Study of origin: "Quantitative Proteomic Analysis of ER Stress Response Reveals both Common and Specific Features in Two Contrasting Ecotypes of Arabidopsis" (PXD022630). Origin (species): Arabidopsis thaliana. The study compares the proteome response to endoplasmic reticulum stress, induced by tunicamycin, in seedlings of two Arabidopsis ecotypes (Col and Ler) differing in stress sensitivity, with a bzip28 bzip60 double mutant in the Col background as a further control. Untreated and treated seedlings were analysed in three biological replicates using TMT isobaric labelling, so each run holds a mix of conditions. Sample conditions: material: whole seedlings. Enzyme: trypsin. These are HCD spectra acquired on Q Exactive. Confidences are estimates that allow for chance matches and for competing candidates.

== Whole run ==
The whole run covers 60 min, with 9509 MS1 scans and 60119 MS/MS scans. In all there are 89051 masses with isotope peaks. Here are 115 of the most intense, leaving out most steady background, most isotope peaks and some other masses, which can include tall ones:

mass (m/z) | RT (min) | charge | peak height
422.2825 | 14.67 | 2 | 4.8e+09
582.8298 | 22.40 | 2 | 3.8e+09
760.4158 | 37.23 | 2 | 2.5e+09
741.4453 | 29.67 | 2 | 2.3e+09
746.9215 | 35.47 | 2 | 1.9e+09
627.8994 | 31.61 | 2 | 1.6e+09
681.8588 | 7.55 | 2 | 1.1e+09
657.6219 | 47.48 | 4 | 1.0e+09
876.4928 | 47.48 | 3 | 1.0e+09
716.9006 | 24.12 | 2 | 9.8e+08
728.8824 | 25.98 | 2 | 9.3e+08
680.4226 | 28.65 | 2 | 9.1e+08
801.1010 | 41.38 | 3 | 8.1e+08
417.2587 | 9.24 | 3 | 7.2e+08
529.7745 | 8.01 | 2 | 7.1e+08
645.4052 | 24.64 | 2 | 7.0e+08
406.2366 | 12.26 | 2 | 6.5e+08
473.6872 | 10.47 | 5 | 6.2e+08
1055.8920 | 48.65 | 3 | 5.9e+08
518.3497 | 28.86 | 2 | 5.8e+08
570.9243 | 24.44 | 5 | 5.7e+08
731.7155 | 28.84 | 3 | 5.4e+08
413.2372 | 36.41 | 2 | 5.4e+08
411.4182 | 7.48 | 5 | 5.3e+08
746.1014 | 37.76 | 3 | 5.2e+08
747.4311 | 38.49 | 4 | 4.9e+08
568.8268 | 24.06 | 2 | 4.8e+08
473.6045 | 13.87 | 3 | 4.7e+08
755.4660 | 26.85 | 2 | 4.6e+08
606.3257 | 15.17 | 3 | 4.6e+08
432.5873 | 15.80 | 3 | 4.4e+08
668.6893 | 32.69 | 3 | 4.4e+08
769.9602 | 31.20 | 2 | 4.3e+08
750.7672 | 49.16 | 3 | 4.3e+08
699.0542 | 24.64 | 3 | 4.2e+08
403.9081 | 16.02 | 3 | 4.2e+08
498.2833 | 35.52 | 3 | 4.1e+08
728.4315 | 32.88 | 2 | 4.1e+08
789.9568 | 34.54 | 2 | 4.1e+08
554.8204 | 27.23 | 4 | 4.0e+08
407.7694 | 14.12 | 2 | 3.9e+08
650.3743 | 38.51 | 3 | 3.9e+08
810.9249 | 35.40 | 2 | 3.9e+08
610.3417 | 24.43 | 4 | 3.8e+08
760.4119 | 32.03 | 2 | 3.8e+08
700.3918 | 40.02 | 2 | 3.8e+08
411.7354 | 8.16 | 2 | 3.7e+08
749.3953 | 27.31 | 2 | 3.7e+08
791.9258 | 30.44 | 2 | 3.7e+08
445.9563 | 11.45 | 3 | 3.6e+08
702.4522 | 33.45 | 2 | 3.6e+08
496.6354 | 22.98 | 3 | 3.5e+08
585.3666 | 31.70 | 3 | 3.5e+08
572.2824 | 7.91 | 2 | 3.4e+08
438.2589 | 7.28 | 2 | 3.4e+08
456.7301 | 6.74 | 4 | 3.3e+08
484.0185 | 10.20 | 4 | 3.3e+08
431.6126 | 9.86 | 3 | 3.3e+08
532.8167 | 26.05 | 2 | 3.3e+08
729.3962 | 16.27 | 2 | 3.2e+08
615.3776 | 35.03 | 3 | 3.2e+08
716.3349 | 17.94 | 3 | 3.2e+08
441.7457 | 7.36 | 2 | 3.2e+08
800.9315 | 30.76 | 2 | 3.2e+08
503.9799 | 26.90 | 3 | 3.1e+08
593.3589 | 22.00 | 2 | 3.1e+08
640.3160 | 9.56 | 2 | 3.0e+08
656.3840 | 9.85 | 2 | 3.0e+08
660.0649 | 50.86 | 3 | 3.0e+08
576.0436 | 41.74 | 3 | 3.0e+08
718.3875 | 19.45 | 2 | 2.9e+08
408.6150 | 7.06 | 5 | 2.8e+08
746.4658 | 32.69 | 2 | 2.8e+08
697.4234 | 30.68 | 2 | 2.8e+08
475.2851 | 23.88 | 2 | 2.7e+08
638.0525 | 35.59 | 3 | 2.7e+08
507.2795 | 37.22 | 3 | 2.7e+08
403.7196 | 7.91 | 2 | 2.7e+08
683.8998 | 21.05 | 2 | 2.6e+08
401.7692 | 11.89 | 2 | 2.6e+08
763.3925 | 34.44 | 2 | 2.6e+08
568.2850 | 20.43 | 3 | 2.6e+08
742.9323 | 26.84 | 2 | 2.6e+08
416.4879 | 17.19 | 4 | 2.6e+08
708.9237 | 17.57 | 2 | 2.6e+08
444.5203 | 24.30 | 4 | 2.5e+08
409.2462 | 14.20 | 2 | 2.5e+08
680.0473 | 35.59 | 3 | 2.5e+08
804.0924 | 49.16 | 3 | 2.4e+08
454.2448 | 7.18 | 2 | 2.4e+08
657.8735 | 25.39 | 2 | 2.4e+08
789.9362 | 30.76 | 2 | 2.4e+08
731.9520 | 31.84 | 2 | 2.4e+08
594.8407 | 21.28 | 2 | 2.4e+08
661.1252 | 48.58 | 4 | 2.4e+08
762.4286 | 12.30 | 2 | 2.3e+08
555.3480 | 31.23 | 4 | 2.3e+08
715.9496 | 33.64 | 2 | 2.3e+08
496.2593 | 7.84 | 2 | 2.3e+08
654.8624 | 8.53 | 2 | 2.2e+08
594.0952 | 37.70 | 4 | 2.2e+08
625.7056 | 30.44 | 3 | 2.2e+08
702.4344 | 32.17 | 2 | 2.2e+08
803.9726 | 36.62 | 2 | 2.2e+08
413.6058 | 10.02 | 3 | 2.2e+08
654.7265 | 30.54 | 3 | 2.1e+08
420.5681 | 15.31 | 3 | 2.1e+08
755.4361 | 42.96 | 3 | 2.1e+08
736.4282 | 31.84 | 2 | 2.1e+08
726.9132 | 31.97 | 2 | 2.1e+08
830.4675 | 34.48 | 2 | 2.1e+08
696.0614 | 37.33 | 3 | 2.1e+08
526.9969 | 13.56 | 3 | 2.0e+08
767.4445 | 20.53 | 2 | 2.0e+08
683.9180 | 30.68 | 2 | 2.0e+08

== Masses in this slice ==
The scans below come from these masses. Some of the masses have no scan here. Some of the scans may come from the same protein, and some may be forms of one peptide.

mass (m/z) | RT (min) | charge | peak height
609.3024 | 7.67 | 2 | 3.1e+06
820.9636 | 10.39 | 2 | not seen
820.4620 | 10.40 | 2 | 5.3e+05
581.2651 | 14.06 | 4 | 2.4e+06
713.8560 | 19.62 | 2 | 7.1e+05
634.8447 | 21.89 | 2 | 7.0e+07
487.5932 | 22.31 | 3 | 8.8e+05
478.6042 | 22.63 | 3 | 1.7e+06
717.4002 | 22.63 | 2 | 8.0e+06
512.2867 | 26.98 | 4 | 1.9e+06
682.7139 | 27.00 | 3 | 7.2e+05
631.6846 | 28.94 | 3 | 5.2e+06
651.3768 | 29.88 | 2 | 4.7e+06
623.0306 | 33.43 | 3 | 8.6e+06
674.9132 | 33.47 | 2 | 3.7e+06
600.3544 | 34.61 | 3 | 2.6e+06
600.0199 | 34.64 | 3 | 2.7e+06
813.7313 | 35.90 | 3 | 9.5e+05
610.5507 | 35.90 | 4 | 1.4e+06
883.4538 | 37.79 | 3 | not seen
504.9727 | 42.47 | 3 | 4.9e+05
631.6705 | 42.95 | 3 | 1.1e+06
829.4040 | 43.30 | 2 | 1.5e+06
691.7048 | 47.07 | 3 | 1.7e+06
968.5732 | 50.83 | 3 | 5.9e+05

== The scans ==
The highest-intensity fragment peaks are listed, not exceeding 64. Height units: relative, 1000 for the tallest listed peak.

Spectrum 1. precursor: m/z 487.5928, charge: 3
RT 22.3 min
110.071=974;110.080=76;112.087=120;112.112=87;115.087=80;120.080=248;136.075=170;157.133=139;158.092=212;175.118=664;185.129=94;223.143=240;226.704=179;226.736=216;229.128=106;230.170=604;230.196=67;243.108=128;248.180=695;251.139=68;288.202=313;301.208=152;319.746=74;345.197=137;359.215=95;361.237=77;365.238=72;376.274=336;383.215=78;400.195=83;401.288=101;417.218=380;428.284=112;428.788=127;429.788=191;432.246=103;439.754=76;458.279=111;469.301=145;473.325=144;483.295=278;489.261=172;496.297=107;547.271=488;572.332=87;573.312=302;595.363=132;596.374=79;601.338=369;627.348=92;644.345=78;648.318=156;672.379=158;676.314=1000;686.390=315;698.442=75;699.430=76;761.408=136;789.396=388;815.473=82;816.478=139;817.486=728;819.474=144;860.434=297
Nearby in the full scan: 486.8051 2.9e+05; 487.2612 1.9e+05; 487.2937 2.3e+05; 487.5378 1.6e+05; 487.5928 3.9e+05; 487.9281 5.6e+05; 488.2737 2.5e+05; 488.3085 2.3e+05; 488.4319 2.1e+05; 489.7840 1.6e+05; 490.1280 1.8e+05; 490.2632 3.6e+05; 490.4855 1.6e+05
Annotation:
  175.118 y1 +R
  417.218 y4 +GNA
  601.338 y6 +IA
  672.379 y7 +A
  301.208 b1 +[+229.1629]-A
  432.246 b2 +M
  547.271 b3 +D
  676.314 b4 +E
  789.396 b5 +L
  860.434 b6 +A
  158.092 y1-NH3
  229.128 y2-NH3
  400.195 y4-NH3
  648.318 a4
  761.408 a5
  243.108 int. AGN
  112.087 R-NH3 immonium
  230.170 cleaved tag
ID: [+229.1629]-AMDELAIAGNAR [almost certain, 99%]
Source protein: Nudix hydrolase 19, chloroplastic (NUDT19, Q94A82)

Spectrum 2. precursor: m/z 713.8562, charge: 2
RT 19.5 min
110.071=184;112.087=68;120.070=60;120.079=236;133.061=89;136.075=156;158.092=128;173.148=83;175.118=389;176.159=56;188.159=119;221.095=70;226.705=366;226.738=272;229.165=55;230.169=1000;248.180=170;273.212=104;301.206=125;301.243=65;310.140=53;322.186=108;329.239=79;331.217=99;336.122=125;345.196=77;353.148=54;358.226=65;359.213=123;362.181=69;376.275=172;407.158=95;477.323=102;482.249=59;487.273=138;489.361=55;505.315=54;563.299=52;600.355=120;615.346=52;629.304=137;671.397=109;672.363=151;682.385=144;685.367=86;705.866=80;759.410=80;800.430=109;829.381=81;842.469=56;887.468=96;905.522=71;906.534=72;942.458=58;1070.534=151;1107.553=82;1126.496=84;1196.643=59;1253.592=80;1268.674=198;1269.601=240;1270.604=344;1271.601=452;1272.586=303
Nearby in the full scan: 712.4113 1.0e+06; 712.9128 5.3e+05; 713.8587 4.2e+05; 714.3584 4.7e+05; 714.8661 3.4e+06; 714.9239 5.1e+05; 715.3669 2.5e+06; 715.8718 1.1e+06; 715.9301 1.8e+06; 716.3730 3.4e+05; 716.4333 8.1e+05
Annotation:
  175.118 y1 +R
  1126.496 y10
  301.206 b1 +[+229.1629]-A
  615.346 b4 +WGA
  672.363 b5 +G
  842.469 b7 +IG
  158.092 y1-NH3
  273.212 a1
  112.087 R-NH3 immonium
  136.075 Y immonium
  230.169 cleaved tag
ID: [+229.1629]-AWGAGIGC[+57.0215]SYR [almost certain, 99%]
Source protein: hypothetical protein (AT9943_LOCUS18664, A0A7G2F6T4)

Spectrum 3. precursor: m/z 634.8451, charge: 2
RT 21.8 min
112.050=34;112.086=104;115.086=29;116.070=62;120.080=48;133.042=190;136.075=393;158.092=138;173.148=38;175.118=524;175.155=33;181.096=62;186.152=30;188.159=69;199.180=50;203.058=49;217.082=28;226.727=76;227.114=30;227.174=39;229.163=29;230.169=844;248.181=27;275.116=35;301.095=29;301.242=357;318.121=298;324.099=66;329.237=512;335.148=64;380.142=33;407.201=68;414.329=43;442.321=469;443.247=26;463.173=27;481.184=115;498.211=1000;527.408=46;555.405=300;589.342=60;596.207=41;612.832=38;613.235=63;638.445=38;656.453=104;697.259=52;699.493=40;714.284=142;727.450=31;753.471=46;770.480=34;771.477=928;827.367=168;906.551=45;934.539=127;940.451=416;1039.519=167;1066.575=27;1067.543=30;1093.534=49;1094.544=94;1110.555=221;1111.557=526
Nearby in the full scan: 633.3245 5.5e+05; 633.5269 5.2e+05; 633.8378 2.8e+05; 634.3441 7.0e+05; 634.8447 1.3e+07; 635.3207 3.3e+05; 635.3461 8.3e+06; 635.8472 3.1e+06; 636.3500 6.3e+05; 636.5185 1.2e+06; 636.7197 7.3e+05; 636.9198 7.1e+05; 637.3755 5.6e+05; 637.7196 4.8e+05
Annotation:
  175.118 y1 +R
  335.148 y2 +C[+57.0215]
  498.211 y3 +Y
  613.235 y4 +D
  714.284 y5 +T
  827.367 y6 +I
  940.451 y7 +L
  329.237 b1 +[+229.1629]-V
  442.321 b2 +L
  555.405 b3 +I
  656.453 b4 +T
  771.477 b5 +D
  934.539 b6 +Y
  158.092 y1-NH3
  318.121 y2-NH3
  481.184 y3-NH3
  596.207 y4-NH3
  697.259 y5-NH3
  638.445 b4-H2O
  753.471 b5-H2O
  301.242 a1
  414.329 a2
  527.408 a3
  906.551 a6
  199.180 int. LI-CO
  217.082 int. TD
  227.174 int. LI
  324.099 int. YC[+57.0215]
  380.142 int. TDY
  443.247 int. LITD
  112.086 R-NH3 immonium
  133.042 C(cam) immonium
  136.075 Y immonium
  230.169 cleaved tag
ID: [+229.1629]-VLITDYC[+57.0215]R [almost certain, 99%]
Source protein: Phosphoethanolamine N-methyltransferase 3 (NMT3, Q9C6B9) (or a close relative)

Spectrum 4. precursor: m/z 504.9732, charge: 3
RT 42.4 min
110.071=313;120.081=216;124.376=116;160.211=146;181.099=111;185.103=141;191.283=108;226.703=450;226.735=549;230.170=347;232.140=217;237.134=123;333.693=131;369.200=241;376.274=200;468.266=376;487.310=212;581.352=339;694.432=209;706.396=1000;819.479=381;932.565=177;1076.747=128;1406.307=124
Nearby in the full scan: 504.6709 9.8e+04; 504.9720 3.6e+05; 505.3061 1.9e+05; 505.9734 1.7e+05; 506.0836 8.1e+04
Annotation:
  232.140 y2 +GR
  369.200 y3 +H
  185.103 y3²⁺
  468.266 y4 +V
  581.352 y5 +L
  694.432 y6 +L
  706.396 b4
  819.479 b5 +L
  932.565 b6 +L
  237.134 int. VH
  110.071 H immonium
  120.081 F immonium
  230.170 cleaved tag
ID: [+229.1629]-FLTDLLLVHGR [almost certain, 99%]
Source protein: Phospholipid-transporting ATPase 3 (ALA3, Q9XIE6)

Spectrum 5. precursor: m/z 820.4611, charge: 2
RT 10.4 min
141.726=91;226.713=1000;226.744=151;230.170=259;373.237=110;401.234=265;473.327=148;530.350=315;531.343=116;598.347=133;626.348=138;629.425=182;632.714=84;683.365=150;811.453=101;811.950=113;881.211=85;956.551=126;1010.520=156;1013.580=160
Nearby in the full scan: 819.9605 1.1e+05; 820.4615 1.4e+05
Annotation:
  473.327 y2 +PK[+229.1629]
  530.350 y3 +G
  629.425 y4 +V
  956.551 y7 +PTE
  1013.580 y8 +G
  401.234 b2 +[+229.1629]-GN
  626.348 b4 +PQ
  683.365 b5 +G
  1010.520 b8 +PTE
  373.237 a2
  598.347 a4
  811.453 parent-NH3²⁺
  230.170 cleaved tag
  811.950 parent-NH3²⁺ iso1
ID: [+229.1629]-GNPQGPTEVGPK[+229.1629] isolated at M+1 [almost certain, 99%]
Source protein: hypothetical protein (AT9943_LOCUS18664, A0A7G2F6T4)

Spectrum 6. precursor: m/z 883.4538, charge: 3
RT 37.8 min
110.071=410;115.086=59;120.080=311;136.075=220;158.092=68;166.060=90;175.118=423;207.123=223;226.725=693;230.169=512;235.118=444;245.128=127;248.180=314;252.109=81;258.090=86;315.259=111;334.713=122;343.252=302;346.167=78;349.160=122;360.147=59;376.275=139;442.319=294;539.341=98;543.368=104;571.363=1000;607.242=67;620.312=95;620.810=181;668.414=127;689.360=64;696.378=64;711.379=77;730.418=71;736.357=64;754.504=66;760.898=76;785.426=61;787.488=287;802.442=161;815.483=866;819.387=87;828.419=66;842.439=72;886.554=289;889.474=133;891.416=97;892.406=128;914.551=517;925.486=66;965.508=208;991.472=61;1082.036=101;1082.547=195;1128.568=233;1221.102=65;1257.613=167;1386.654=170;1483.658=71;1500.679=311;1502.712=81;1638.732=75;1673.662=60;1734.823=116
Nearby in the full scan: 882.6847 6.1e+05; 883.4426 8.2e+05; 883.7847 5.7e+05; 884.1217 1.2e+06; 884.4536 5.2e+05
Annotation:
  175.118 y1 +R
  689.360 y6
  802.442 y7 +L
  965.508 y8 +Y
  1128.568 y9 +Y
  1257.613 y10 +E
  1386.654 y11 +E
  1500.679 y12 +N
  819.387 y13²⁺ +H
  1734.823 y14 +P
  736.357 y18³⁺
  343.252 b1 +[+229.1629]-I
  442.319 b2 +V
  571.363 b3 +E
  668.414 b4 +P
  815.483 b5 +F
  914.551 b6 +V
  696.378 b10²⁺
  760.898 b11²⁺ +E
  842.439 b12²⁺ +Y
  158.092 y1-NH3
  360.147 y3-NH3
  785.426 y7-NH3
  620.312 y10-H2O²⁺
  1483.658 y12-NH3
  315.259 a1
  543.368 a3
  787.488 a5
  886.554 a6
  207.123 int. PH-CO
  235.118 int. PH
  245.128 int. PF
  252.109 int. HN
  349.160 int. PHN
  607.242 int. PHNEE
  110.071 H immonium
  120.080 F immonium
  136.075 Y immonium
  230.169 cleaved tag
ID: [+229.1629]-IVEPFVPHNEEYYLNVVSDR [almost certain, 99%]
Source protein: ATP-citrate synthase alpha chain protein 1 (ACLA-1, Q9SGY2)

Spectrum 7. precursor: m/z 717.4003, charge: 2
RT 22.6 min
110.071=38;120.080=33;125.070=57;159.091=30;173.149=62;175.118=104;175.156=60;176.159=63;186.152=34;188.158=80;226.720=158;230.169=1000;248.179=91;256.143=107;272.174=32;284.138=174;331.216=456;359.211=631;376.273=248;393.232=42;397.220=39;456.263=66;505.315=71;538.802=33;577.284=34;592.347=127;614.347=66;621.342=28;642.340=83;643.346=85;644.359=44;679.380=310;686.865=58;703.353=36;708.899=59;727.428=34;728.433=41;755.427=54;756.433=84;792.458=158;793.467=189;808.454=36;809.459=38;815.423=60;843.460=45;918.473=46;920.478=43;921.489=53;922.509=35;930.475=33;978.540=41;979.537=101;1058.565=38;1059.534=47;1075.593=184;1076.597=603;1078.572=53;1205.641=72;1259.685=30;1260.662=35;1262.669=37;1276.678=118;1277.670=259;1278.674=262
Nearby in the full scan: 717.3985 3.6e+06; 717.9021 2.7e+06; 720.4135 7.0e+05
Annotation:
  376.273 y1 +K[+229.1629]
  505.315 y2 +E
  592.347 y3 +S
  679.380 y4 +S
  792.458 y5 +L
  978.540 y6 +W
  1075.593 y7 +P
  359.211 b1 +[+229.1629]-E
  456.263 b2 +P
  642.340 b3 +W
  755.427 b4 +L
  331.216 a1
  614.347 a3
  727.428 a4
  397.220 int. PWL
  159.091 W immonium
  230.169 cleaved tag
ID: [+229.1629]-EPWLSSEK[+229.1629] [almost certain, 99%]
Source protein: ATP-citrate synthase alpha chain protein 1 (ACLA-1, Q9SGY2) (or a close relative)

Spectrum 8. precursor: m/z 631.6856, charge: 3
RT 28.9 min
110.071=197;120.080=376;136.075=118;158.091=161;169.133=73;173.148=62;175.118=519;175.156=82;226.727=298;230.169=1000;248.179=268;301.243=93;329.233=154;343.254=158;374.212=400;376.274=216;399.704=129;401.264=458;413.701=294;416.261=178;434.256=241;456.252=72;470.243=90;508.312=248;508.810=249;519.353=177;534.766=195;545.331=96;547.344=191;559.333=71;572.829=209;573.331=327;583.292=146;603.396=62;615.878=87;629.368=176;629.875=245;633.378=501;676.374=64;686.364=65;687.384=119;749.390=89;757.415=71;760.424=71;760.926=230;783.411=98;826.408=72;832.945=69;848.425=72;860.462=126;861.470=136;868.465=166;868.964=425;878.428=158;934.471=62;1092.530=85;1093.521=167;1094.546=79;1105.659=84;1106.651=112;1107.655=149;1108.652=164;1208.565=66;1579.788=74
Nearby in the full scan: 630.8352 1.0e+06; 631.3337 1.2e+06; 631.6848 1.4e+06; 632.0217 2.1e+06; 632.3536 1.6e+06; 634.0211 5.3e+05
Annotation:
  175.118 y1 +R
  374.212 y3 +QA
  749.390 y6 +LFD
  878.428 y7 +E
  1092.530 y9 +VD
  329.233 b1 +[+229.1629]-V
  401.264 b3²⁺ +K[+229.1629]D
  508.312 b5²⁺ +VD
  572.829 b6²⁺ +E
  629.368 b7²⁺ +L
  760.424 b9²⁺ +FD
  158.091 y1-NH3
  301.243 a1
  687.384 int. K[+229.1629]DVD
  120.080 F immonium
  230.169 cleaved tag
  508.810 b5²⁺ iso1
  629.875 b7²⁺ iso1
ID: [+229.1629]-VK[+229.1629]DVDELFDQAR [almost certain, 99%]
Source protein: Plant UBX domain-containing protein 5 (PUX5, Q7Y175)

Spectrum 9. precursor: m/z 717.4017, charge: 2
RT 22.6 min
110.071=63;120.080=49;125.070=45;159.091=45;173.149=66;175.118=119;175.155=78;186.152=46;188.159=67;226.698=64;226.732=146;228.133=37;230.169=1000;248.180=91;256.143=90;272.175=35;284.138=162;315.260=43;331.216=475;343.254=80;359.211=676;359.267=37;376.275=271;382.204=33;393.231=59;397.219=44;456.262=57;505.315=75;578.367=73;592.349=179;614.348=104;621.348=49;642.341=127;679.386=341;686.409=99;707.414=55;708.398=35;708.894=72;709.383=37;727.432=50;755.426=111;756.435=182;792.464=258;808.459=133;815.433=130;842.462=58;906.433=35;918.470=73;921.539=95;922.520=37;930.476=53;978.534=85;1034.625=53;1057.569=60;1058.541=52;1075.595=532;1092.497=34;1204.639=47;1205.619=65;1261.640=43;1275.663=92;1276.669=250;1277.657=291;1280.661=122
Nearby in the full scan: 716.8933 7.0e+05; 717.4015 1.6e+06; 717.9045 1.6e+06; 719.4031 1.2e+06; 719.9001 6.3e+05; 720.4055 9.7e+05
Same precursor as scan 7 and at about the same time. Recurring here: that scan's b4, y1, y2, y3, y4, y5, y6 and y7.
Annotation:
  376.275 y1 +K[+229.1629]
  505.315 y2 +E
  592.349 y3 +S
  679.386 y4 +S
  792.464 y5 +L
  978.534 y6 +W
  1075.595 y7 +P
  359.211 b1 +[+229.1629]-E
  456.262 b2 +P
  642.341 b3 +W
  755.426 b4 +L
  842.462 b5 +S
  1058.541 b7 +SE
  1057.569 y7-H2O
  331.216 a1
  614.348 a3
  727.432 a4
  708.398 parent-H2O²⁺
  708.894 parent-NH3²⁺
  256.143 int. PW-CO
  284.138 int. PW
  397.219 int. PWL
  159.091 W immonium
  230.169 cleaved tag
ID: [+229.1629]-EPWLSSEK[+229.1629] [almost certain, 99%]
Source protein: ATP-citrate synthase alpha chain protein 1 (ACLA-1, Q9SGY2) (or a close relative)

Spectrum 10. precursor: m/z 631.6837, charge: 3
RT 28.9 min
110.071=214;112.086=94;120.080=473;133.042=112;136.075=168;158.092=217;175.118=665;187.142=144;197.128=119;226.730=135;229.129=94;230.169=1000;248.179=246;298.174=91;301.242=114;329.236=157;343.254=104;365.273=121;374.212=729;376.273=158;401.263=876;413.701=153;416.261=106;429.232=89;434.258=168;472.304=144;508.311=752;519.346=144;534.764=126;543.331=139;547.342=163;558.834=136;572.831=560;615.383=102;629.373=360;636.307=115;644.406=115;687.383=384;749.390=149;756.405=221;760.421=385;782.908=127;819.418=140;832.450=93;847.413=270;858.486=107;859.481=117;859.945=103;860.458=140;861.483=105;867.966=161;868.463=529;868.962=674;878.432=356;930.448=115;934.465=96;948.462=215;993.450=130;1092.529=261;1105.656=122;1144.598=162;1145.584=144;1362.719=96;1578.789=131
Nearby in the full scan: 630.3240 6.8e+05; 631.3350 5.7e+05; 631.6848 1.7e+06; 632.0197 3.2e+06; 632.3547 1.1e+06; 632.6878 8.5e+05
Same precursor as scan 8 and at about the same time. The peaks in common include scan 8's b6²⁺, b7²⁺, b9²⁺, y1, y3, y6, y7 and y9.
Annotation:
  175.118 y1 +R
  374.212 y3 +QA
  636.307 y5 +FD
  749.390 y6 +L
  878.432 y7 +E
  993.450 y8 +D
  1092.529 y9 +V
  782.908 y11²⁺ +K[+229.1629]D
  329.236 b1 +[+229.1629]-V
  401.263 b3²⁺ +K[+229.1629]D
  508.311 b5²⁺ +VD
  572.831 b6²⁺ +E
  629.373 b7²⁺ +L
  760.421 b9²⁺ +FD
  158.092 y1-NH3
  229.129 y2-NH3
  301.242 a1
  687.383 int. K[+229.1629]DVD
  112.086 R-NH3 immonium
  120.080 F immonium
  230.169 cleaved tag
ID: [+229.1629]-VK[+229.1629]DVDELFDQAR [almost certain, 99%]
Source protein: Plant UBX domain-containing protein 5 (PUX5, Q7Y175)

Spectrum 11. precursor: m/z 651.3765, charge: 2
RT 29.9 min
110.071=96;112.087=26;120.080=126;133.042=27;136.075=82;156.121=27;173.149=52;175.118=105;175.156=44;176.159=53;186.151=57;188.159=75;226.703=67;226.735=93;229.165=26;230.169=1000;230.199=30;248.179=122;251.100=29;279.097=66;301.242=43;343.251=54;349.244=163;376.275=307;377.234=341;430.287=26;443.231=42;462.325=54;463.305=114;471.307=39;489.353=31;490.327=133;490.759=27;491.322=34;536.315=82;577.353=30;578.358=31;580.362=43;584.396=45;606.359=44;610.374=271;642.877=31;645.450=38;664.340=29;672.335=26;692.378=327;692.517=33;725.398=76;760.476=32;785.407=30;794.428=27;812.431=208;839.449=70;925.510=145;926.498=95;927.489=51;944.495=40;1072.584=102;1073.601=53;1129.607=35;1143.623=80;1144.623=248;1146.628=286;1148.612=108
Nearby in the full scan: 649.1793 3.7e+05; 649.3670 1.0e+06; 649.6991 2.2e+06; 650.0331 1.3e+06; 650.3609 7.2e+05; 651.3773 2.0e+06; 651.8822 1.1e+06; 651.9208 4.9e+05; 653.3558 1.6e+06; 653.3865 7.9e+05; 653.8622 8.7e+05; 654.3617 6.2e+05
Annotation:
  376.275 y1 +K[+229.1629]
  463.305 y2 +S
  610.374 y3 +F
  725.398 y4 +D
  812.431 y5 +S
  925.510 y6 +I
  377.234 b1 +[+229.1629]-F
  490.327 b2 +I
  577.353 b3 +S
  692.378 b4 +D
  839.449 b5 +F
  794.428 y5-H2O
  349.244 a1
  462.325 a2
  120.080 F immonium
  230.169 cleaved tag
  491.322 b2 iso1
ID: [+229.1629]-FISDFSK[+229.1629] [almost certain, 99%]
Source protein: Phosphoethanolamine N-methyltransferase 3 (NMT3, Q9C6B9) (or a close relative)

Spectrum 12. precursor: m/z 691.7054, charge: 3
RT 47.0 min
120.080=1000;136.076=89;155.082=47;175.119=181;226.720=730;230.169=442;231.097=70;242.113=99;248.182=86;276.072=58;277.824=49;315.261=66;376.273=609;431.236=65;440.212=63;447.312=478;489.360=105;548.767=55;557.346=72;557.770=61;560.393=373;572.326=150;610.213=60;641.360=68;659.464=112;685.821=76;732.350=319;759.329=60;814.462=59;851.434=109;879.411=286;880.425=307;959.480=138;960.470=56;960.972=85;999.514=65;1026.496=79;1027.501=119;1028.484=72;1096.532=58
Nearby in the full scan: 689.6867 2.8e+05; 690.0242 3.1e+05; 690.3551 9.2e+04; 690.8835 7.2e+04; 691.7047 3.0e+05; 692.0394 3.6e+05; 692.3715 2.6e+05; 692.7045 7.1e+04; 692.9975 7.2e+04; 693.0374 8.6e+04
Annotation:
  376.273 y1 +K[+229.1629]
  447.312 y2 +A
  560.393 y3 +L
  659.464 y4 +V
  572.326 b3 +[+229.1629]-NLD
  732.350 b4 +C[+57.0215]
  879.411 b5 +F
  1026.496 b6 +F
  851.434 a5
  231.097 int. TE
  120.080 F immonium
  230.169 cleaved tag
  880.425 b5 iso1
ID: [+229.1629]-NLDC[+57.0215]FFSATEVLAK[+229.1629] [almost certain, 99%]
Source protein: Cytochrome c-type biogenesis protein CcmE homolog, mitochondrial (CCME, Q96326)

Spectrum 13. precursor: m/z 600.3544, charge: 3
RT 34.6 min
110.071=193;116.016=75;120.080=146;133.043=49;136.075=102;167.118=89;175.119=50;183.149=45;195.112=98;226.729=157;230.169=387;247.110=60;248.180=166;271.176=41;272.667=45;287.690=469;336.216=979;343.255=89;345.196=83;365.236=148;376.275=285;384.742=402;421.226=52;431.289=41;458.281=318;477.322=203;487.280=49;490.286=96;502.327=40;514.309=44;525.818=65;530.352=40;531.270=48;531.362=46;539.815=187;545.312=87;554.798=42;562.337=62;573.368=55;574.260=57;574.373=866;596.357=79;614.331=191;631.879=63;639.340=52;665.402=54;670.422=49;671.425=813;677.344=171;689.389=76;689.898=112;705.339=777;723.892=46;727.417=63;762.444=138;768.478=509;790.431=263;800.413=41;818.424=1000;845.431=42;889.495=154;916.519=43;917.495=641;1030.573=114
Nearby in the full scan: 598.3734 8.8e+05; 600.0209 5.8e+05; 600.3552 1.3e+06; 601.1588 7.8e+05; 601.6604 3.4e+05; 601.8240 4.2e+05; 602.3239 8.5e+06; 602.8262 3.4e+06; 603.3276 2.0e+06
Annotation:
  376.275 y1 +K[+229.1629]
  477.322 y2 +T
  574.373 y3 +P
  287.690 y3²⁺
  671.425 y4 +P
  336.216 y4²⁺
  768.478 y5 +P
  384.742 y5²⁺
  343.255 b1 +[+229.1629]-L
  458.281 b2 +D
  545.312 b3 +S
  705.339 b4 +C[+57.0215]
  818.424 b5 +L
  917.495 b6 +V
  1030.573 b7 +I
  800.413 b5-H2O
  677.344 a4
  790.431 a5
  889.495 a6
  167.118 int. PP-CO
  195.112 int. PP
  133.043 C(cam) immonium
  230.169 cleaved tag
ID: [+229.1629]-LDSC[+57.0215]LVIPPPTK[+229.1629] isolated at M+1 [almost certain, 99%]
Source protein: Alpha/beta-Hydrolases superfamily protein (AXX17_At3g36880, A0A178VKX7)

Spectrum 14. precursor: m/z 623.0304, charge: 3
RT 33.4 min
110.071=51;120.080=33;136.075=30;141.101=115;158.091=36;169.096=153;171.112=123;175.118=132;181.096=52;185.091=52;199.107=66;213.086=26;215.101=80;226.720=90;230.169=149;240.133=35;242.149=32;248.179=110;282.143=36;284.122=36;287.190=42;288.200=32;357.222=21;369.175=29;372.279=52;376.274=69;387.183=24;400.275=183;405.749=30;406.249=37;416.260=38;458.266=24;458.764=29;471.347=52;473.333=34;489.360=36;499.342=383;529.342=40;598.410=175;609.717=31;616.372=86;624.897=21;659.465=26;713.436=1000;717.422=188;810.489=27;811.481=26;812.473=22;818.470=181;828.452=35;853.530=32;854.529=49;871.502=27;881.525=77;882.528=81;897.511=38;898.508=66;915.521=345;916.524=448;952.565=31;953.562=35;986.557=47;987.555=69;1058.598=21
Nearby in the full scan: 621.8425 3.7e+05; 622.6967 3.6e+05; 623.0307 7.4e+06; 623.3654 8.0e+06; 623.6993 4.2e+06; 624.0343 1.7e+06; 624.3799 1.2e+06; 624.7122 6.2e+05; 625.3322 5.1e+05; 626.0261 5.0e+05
Annotation:
  175.118 y1 +R
  288.200 y2 +L
  416.260 y3 +Q
  529.342 y4 +I
  616.372 y5 +S
  717.422 y6 +T
  818.470 y7 +T
  915.521 y8 +P
  458.266 y8²⁺
  986.557 y9 +A
  287.190 b1 +[+229.1629]-G
  400.275 b2 +L
  499.342 b3 +V
  598.410 b4 +V
  713.436 b5 +D
  810.489 b6 +P
  881.525 b7 +A
  952.565 b8 +A
  158.091 y1-NH3
  897.511 y8-H2O
  372.279 a2
  471.347 a3
  853.530 a7
  141.101 int. PA-CO
  169.096 int. PA
  171.112 int. PT-CO
  181.096 int. PT-H2O
  185.091 int. DP-CO
  199.107 int. PT
  213.086 int. DP
  215.101 int. VD
  240.133 int. PAA
  242.149 int. IQ
  284.122 int. DPA
  387.183 int. PTTS
  230.169 cleaved tag
  811.481 b6 iso1
  812.473 b6 iso2
  882.528 b7 iso1
  953.562 b8 iso1
ID: [+229.1629]-GLVVDPAAPTTSIQLR [almost certain, 99%]
Source protein: Plant UBX domain-containing protein 5 (PUX5, Q7Y175)

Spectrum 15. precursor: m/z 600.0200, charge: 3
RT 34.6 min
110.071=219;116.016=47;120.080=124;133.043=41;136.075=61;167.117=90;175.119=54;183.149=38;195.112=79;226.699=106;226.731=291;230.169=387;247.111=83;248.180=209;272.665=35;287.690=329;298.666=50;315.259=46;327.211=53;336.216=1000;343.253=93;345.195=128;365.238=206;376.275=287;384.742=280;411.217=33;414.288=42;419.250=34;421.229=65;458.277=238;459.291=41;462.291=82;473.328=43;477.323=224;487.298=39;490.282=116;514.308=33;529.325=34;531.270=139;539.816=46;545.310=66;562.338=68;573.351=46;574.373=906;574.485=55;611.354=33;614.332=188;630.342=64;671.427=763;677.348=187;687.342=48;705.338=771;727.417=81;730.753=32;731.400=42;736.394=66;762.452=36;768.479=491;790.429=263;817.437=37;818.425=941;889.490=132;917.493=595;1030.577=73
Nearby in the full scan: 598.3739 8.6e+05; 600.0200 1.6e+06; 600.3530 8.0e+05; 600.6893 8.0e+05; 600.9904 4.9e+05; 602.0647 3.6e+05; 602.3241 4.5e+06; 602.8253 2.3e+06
Annotation:
  376.275 y1 +K[+229.1629]
  477.323 y2 +T
  574.373 y3 +P
  287.690 y3²⁺
  671.427 y4 +P
  336.216 y4²⁺
  768.479 y5 +P
  384.742 y5²⁺
  343.253 b1 +[+229.1629]-L
  458.277 b2 +D
  545.310 b3 +S
  705.338 b4 +C[+57.0215]
  818.425 b5 +L
  917.493 b6 +V
  1030.577 b7 +I
  327.211 y4-H2O²⁺
  315.259 a1
  677.348 a4
  790.429 a5
  889.490 a6
  167.117 int. PP-CO
  195.112 int. PP
  133.043 C(cam) immonium
  230.169 cleaved tag
ID: [+229.1629]-LDSC[+57.0215]LVIPPPTK[+229.1629] [almost certain, 99%]
Source protein: Alpha/beta-Hydrolases superfamily protein (AXX17_At3g36880, A0A178VKX7)

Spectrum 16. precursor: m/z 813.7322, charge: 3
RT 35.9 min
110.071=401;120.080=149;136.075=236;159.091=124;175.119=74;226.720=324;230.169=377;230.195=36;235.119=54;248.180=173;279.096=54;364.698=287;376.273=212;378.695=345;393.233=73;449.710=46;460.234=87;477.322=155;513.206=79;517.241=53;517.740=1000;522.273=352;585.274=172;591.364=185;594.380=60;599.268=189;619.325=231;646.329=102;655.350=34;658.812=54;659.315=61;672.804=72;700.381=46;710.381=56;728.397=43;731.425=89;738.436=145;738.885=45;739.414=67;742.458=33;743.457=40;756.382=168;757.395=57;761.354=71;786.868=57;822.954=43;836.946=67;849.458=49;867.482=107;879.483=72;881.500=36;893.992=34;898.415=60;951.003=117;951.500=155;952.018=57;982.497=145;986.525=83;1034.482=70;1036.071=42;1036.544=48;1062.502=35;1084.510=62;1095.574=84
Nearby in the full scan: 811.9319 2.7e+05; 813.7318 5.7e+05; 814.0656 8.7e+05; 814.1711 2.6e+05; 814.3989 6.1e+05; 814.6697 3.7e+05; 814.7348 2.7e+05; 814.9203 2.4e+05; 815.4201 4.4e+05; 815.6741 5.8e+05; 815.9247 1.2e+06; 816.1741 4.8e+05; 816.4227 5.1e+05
Annotation:
  376.273 y1 +K[+229.1629]
  477.322 y2 +T
  591.364 y3 +N
  738.436 y4 +F
  867.482 y5 +E
  982.497 y6 +D
  1095.574 y7 +L
  393.233 b1 +[+229.1629]-Y
  522.273 b2 +E
  619.325 b3 +P
  756.382 b4 +H
  378.695 b4²⁺
  460.234 b5²⁺ +Y
  1034.482 b6 +D
  517.740 b6²⁺
  599.268 b7²⁺ +Y
  672.804 b8²⁺ +F
  786.868 b10²⁺ +LD
  849.458 y5-H2O
  728.397 a4
  235.119 int. PH
  279.096 int. YD
  513.206 int. PHYD
  110.071 H immonium
  120.080 F immonium
  136.075 Y immonium
  230.169 cleaved tag
  757.395 b4 iso1
ID: [+229.1629]-YEPHYDYFLDEFNTK[+229.1629] [almost certain, 99%]
Source protein: Prolyl 4-hydroxylase 5 (P4H5, Q24JN5)

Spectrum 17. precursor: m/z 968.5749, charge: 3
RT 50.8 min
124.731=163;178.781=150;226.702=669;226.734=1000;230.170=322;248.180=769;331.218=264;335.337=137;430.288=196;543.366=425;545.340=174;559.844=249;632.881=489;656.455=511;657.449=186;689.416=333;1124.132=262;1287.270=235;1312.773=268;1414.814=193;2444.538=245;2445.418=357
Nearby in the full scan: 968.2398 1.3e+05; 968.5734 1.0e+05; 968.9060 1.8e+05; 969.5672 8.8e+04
Annotation: nothing assigned
ID: no peptide assigned

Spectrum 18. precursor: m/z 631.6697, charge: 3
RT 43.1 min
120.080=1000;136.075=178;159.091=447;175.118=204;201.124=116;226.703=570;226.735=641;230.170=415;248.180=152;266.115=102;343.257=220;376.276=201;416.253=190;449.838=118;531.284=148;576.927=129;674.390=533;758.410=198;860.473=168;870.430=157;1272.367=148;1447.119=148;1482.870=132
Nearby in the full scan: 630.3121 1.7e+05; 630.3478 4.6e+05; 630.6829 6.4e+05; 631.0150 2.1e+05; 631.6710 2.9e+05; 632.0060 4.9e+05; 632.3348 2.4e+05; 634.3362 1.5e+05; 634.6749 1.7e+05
Annotation:
  175.118 y1 +R
  416.253 y3 +LQ
  531.284 y4 +D
  758.410 y6 +NL
  343.257 b1 +[+229.1629]-L
  674.390 b4 +TTE
  860.473 b5 +W
  120.080 F immonium
  159.091 W immonium
  230.170 cleaved tag
ID: [+229.1629]-LTTEWFQNLDLQR [highly likely, 95%]
Source protein: Probable galacturonosyltransferase 10 (GAUT10, Q9SKT6)

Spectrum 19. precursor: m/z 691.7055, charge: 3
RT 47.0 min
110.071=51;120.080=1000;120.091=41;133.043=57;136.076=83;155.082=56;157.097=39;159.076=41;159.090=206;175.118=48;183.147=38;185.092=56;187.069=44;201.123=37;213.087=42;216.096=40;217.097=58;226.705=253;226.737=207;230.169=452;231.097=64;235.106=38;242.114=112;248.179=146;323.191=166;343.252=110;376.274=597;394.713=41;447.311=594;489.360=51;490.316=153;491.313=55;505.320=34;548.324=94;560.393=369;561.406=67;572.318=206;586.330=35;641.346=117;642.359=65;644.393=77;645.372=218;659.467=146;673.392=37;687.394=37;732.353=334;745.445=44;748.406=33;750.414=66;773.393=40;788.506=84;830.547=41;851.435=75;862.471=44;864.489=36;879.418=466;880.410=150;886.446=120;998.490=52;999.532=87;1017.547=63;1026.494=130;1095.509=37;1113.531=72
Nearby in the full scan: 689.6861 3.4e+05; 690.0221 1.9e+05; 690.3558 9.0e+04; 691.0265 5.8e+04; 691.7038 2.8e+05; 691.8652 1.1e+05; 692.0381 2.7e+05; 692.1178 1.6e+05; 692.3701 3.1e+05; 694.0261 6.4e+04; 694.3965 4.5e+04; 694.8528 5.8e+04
The same precursor as scan 12 and at about the same time. Recurring here: scan 12's b3, b4, b5, b6, y1, y2, y3 and y4.
Annotation:
  376.274 y1 +K[+229.1629]
  447.311 y2 +A
  560.393 y3 +L
  659.467 y4 +V
  788.506 y5 +E
  572.318 b3 +[+229.1629]-NLD
  732.353 b4 +C[+57.0215]
  879.418 b5 +F
  1026.494 b6 +F
  1113.531 b7 +S
  1095.509 b7-H2O
  851.435 a5
  998.490 a6
  159.076 int. SA
  213.087 int. TE-H2O
  217.097 int. FS-H2O
  231.097 int. TE
  235.106 int. FS
  120.080 F immonium
  133.043 C(cam) immonium
  230.169 cleaved tag
  561.406 y3 iso1
  880.410 b5 iso1
ID: [+229.1629]-NLDC[+57.0215]FFSATEVLAK[+229.1629] [almost certain, 99%]
Source protein: Cytochrome c-type biogenesis protein CcmE homolog, mitochondrial (CCME, Q96326)

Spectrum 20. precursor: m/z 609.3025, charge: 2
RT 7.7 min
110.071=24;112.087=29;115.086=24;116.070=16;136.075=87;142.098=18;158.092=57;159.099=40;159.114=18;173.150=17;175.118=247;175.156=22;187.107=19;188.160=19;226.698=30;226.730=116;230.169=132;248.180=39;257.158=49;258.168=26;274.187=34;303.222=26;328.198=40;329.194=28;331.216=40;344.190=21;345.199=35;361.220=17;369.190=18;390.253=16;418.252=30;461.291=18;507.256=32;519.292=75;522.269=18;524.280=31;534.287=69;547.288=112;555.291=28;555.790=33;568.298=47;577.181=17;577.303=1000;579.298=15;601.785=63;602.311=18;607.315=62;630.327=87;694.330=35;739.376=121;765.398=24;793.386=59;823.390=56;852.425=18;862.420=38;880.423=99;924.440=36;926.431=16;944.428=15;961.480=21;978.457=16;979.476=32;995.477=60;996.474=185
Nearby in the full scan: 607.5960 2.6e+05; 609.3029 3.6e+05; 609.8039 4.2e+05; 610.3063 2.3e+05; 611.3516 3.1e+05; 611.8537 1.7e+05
Annotation:
  175.118 y1 +R
  274.187 y2 +V
  361.220 y3 +S
  524.280 y4 +Y
  331.216 b1 +[+229.1629]-T
  418.252 b2 +S
  547.288 b3 +E
  694.330 b4 +M[+15.9949]
  944.428 b6 +YS
  158.092 y1-NH3
  257.158 y2-NH3
  344.190 y3-NH3
  507.256 y4-NH3
  607.315 y5-CH4SO
  823.390 y7-CH4SO
  630.327 b4-CH4SO
  793.386 b5-CH4SO
  880.423 b6-CH4SO
  926.431 b6-H2O
  303.222 a1
  390.253 a2
  519.292 a3
  577.303 parent-CH4SO²⁺
  112.087 R-NH3 immonium
  136.075 Y immonium
  230.169 cleaved tag
ID: [+229.1629]-TSEM[+15.9949]YSVR [almost certain, 99%]
Source protein: Very-long-chain (3R)-3-hydroxyacyl-CoA dehydratase PASTICCINO 2 (PAS2, Q8VZB2)

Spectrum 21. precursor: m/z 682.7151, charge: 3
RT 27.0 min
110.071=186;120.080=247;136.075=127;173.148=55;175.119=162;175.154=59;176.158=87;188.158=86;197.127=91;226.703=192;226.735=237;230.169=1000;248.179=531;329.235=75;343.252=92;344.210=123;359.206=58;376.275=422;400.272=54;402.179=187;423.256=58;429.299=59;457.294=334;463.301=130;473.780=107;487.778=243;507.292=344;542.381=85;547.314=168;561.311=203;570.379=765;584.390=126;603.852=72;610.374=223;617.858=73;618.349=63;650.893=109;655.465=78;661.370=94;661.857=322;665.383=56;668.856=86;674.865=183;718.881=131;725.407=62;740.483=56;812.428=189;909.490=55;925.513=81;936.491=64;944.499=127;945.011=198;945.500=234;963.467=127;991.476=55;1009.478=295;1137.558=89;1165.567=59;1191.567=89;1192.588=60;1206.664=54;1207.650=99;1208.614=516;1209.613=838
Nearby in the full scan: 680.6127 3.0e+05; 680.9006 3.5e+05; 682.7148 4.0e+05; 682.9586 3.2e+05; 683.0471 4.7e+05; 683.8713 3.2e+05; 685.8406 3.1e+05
Compared with scan 11, this peptide measures about 744.39 Da heavier. Shared peaks include scan 11's y1, y2, y3, y4, y5 and y6.
Annotation:
  376.275 y1 +K[+229.1629]
  463.301 y2 +S
  610.374 y3 +F
  725.407 y4 +D
  812.428 y5 +S
  925.513 y6 +I
  359.206 b1 +[+229.1629]-E
  423.256 b3²⁺ +K[+229.1629]E
  487.778 b4²⁺ +E
  561.311 b5²⁺ +F
  617.858 b6²⁺ +I
  661.370 b7²⁺ +S
  718.881 b8²⁺ +D
  120.080 F immonium
  230.169 cleaved tag
  618.349 b6²⁺ iso1
ID: [+229.1629]-EK[+229.1629]EEFISDFSK[+229.1629] [almost certain, 99%]
Source protein: Phosphoethanolamine N-methyltransferase 3 (NMT3, Q9C6B9)

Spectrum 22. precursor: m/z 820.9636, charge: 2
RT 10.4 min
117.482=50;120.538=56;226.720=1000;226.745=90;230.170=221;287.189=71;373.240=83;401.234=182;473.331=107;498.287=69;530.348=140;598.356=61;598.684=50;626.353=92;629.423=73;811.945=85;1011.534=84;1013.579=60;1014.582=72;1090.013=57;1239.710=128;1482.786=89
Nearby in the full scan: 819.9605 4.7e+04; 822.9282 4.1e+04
Annotation:
  473.331 y2 +PK[+229.1629]
  530.348 y3 +G
  629.423 y4 +V
  1013.579 y8
  287.189 b1 +[+229.1629]-G
  401.234 b2 +N
  498.287 b3 +P
  626.353 b4 +Q
  373.240 a2
  598.356 a4
  230.170 cleaved tag
  1014.582 y8 iso1
ID: [+229.1629]-GNPQGPTEVGPK[+229.1629] isolated at M+2 [almost certain, 99%]
Source protein: hypothetical protein (AT9943_LOCUS18664, A0A7G2F6T4)

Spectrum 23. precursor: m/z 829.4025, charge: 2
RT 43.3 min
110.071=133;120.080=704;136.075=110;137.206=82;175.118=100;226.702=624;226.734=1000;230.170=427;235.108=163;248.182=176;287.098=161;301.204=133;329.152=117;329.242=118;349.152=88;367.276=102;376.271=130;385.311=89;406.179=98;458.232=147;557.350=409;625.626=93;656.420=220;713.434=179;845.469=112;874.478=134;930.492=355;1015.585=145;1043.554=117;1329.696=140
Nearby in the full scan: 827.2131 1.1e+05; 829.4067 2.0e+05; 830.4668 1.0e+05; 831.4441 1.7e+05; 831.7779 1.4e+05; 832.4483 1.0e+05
Annotation:
  329.152 y2 +FY
  329.242 b1 +[+229.1629]-V
  557.350 b3 +LD
  656.420 b4 +V
  713.434 b5 +G
  930.492 b7 +C[+57.0215]G
  1043.554 b8 +I
  1329.696 b12
  1015.585 a8
  287.098 int. GGGD
  120.080 F immonium
  136.075 Y immonium
  230.170 cleaved tag
ID: [+229.1629]-VLDVGC[+57.0215]GIGGGDFY [almost certain, 99%]
Source protein: Phosphoethanolamine N-methyltransferase 3 (NMT3, Q9C6B9) (or a close relative)

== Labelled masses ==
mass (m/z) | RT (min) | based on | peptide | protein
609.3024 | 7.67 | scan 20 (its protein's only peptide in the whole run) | [+229.1629]-TSEM[+15.9949]YSVR | PAS2 (rests on one peptide)
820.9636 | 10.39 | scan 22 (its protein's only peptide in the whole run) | [+229.1629]-GNPQGPTEVGPK[+229.1629] isolated at M+2 | hypothetical protein (A0A7G2F6T4) (rests on one peptide)
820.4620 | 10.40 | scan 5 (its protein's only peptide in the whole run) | [+229.1629]-GNPQGPTEVGPK[+229.1629] isolated at M+1 | hypothetical protein (A0A7G2F6T4) (rests on one peptide)
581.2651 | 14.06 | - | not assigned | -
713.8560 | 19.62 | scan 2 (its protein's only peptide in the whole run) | [+229.1629]-AWGAGIGC[+57.0215]SYR | hypothetical protein (A0A7G2F6T4) (rests on one peptide)
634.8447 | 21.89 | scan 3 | [+229.1629]-VLITDYC[+57.0215]R | NMT3 (or a close relative)
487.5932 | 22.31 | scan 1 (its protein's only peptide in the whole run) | [+229.1629]-AMDELAIAGNAR | NUDT19 (rests on one peptide)
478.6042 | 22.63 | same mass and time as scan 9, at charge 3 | [+229.1629]-EPWLSSEK[+229.1629] | ACLA-1 (or a close relative)
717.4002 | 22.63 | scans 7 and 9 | [+229.1629]-EPWLSSEK[+229.1629] | ACLA-1 (or a close relative)
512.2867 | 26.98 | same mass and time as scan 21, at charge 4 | [+229.1629]-EK[+229.1629]EEFISDFSK[+229.1629] | NMT3
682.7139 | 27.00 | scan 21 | [+229.1629]-EK[+229.1629]EEFISDFSK[+229.1629] | NMT3
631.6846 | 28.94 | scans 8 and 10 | [+229.1629]-VK[+229.1629]DVDELFDQAR | PUX5
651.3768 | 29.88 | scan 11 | [+229.1629]-FISDFSK[+229.1629] | NMT3 (or a close relative)
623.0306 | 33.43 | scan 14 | [+229.1629]-GLVVDPAAPTTSIQLR | PUX5
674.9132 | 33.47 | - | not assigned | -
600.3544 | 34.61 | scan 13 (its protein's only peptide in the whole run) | [+229.1629]-LDSC[+57.0215]LVIPPPTK[+229.1629] isolated at M+1 | Alpha/beta-Hydrolases superfamily protein (A0A178VKX7) (rests on one peptide)
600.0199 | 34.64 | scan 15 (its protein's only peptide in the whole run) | [+229.1629]-LDSC[+57.0215]LVIPPPTK[+229.1629] | Alpha/beta-Hydrolases superfamily protein (A0A178VKX7) (rests on one peptide)
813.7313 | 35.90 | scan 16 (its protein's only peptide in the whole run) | [+229.1629]-YEPHYDYFLDEFNTK[+229.1629] | P4H5 (rests on one peptide)
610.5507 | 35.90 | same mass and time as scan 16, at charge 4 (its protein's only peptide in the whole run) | [+229.1629]-YEPHYDYFLDEFNTK[+229.1629] | P4H5 (rests on one peptide)
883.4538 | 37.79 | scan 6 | [+229.1629]-IVEPFVPHNEEYYLNVVSDR | ACLA-1
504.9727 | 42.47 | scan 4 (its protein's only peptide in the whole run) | [+229.1629]-FLTDLLLVHGR | ALA3 (rests on one peptide)
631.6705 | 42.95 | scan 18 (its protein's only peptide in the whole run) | [+229.1629]-LTTEWFQNLDLQR | GAUT10 (rests on one peptide)
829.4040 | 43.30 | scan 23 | [+229.1629]-VLDVGC[+57.0215]GIGGGDFY | NMT3 (or a close relative)
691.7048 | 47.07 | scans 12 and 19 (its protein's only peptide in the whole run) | [+229.1629]-NLDC[+57.0215]FFSATEVLAK[+229.1629] | CCME (rests on one peptide)
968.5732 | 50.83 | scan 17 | not assigned | -

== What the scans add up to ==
- Scans 2, 5 and 22: 2 peptides of hypothetical protein (AT9943_LOCUS18664, A0A7G2F6T4). These scans cover residues 312-323 and 684-694 of its 966 residues.
- Scans 3, 11, 21 and 23: 4 peptides of Phosphoethanolamine N-methyltransferase 3 (NMT3, Q9C6B9). These scans cover residues 285-298, 380-387 and 448-458 of its 490 residues. 3 of the peptides could also come from a close relative.
- Scans 6, 7 and 9: 2 peptides of ATP-citrate synthase alpha chain protein 1 (ACLA-1, Q9SGY2). These scans cover residues 47-54 and 106-125 of its 423 residues. 1 of the peptides could also come from a close relative.
- Scans 8, 10 and 14: 2 peptides of Plant UBX domain-containing protein 5 (PUX5, Q7Y175). These scans cover residues 176-187 and 338-353 of its 421 residues.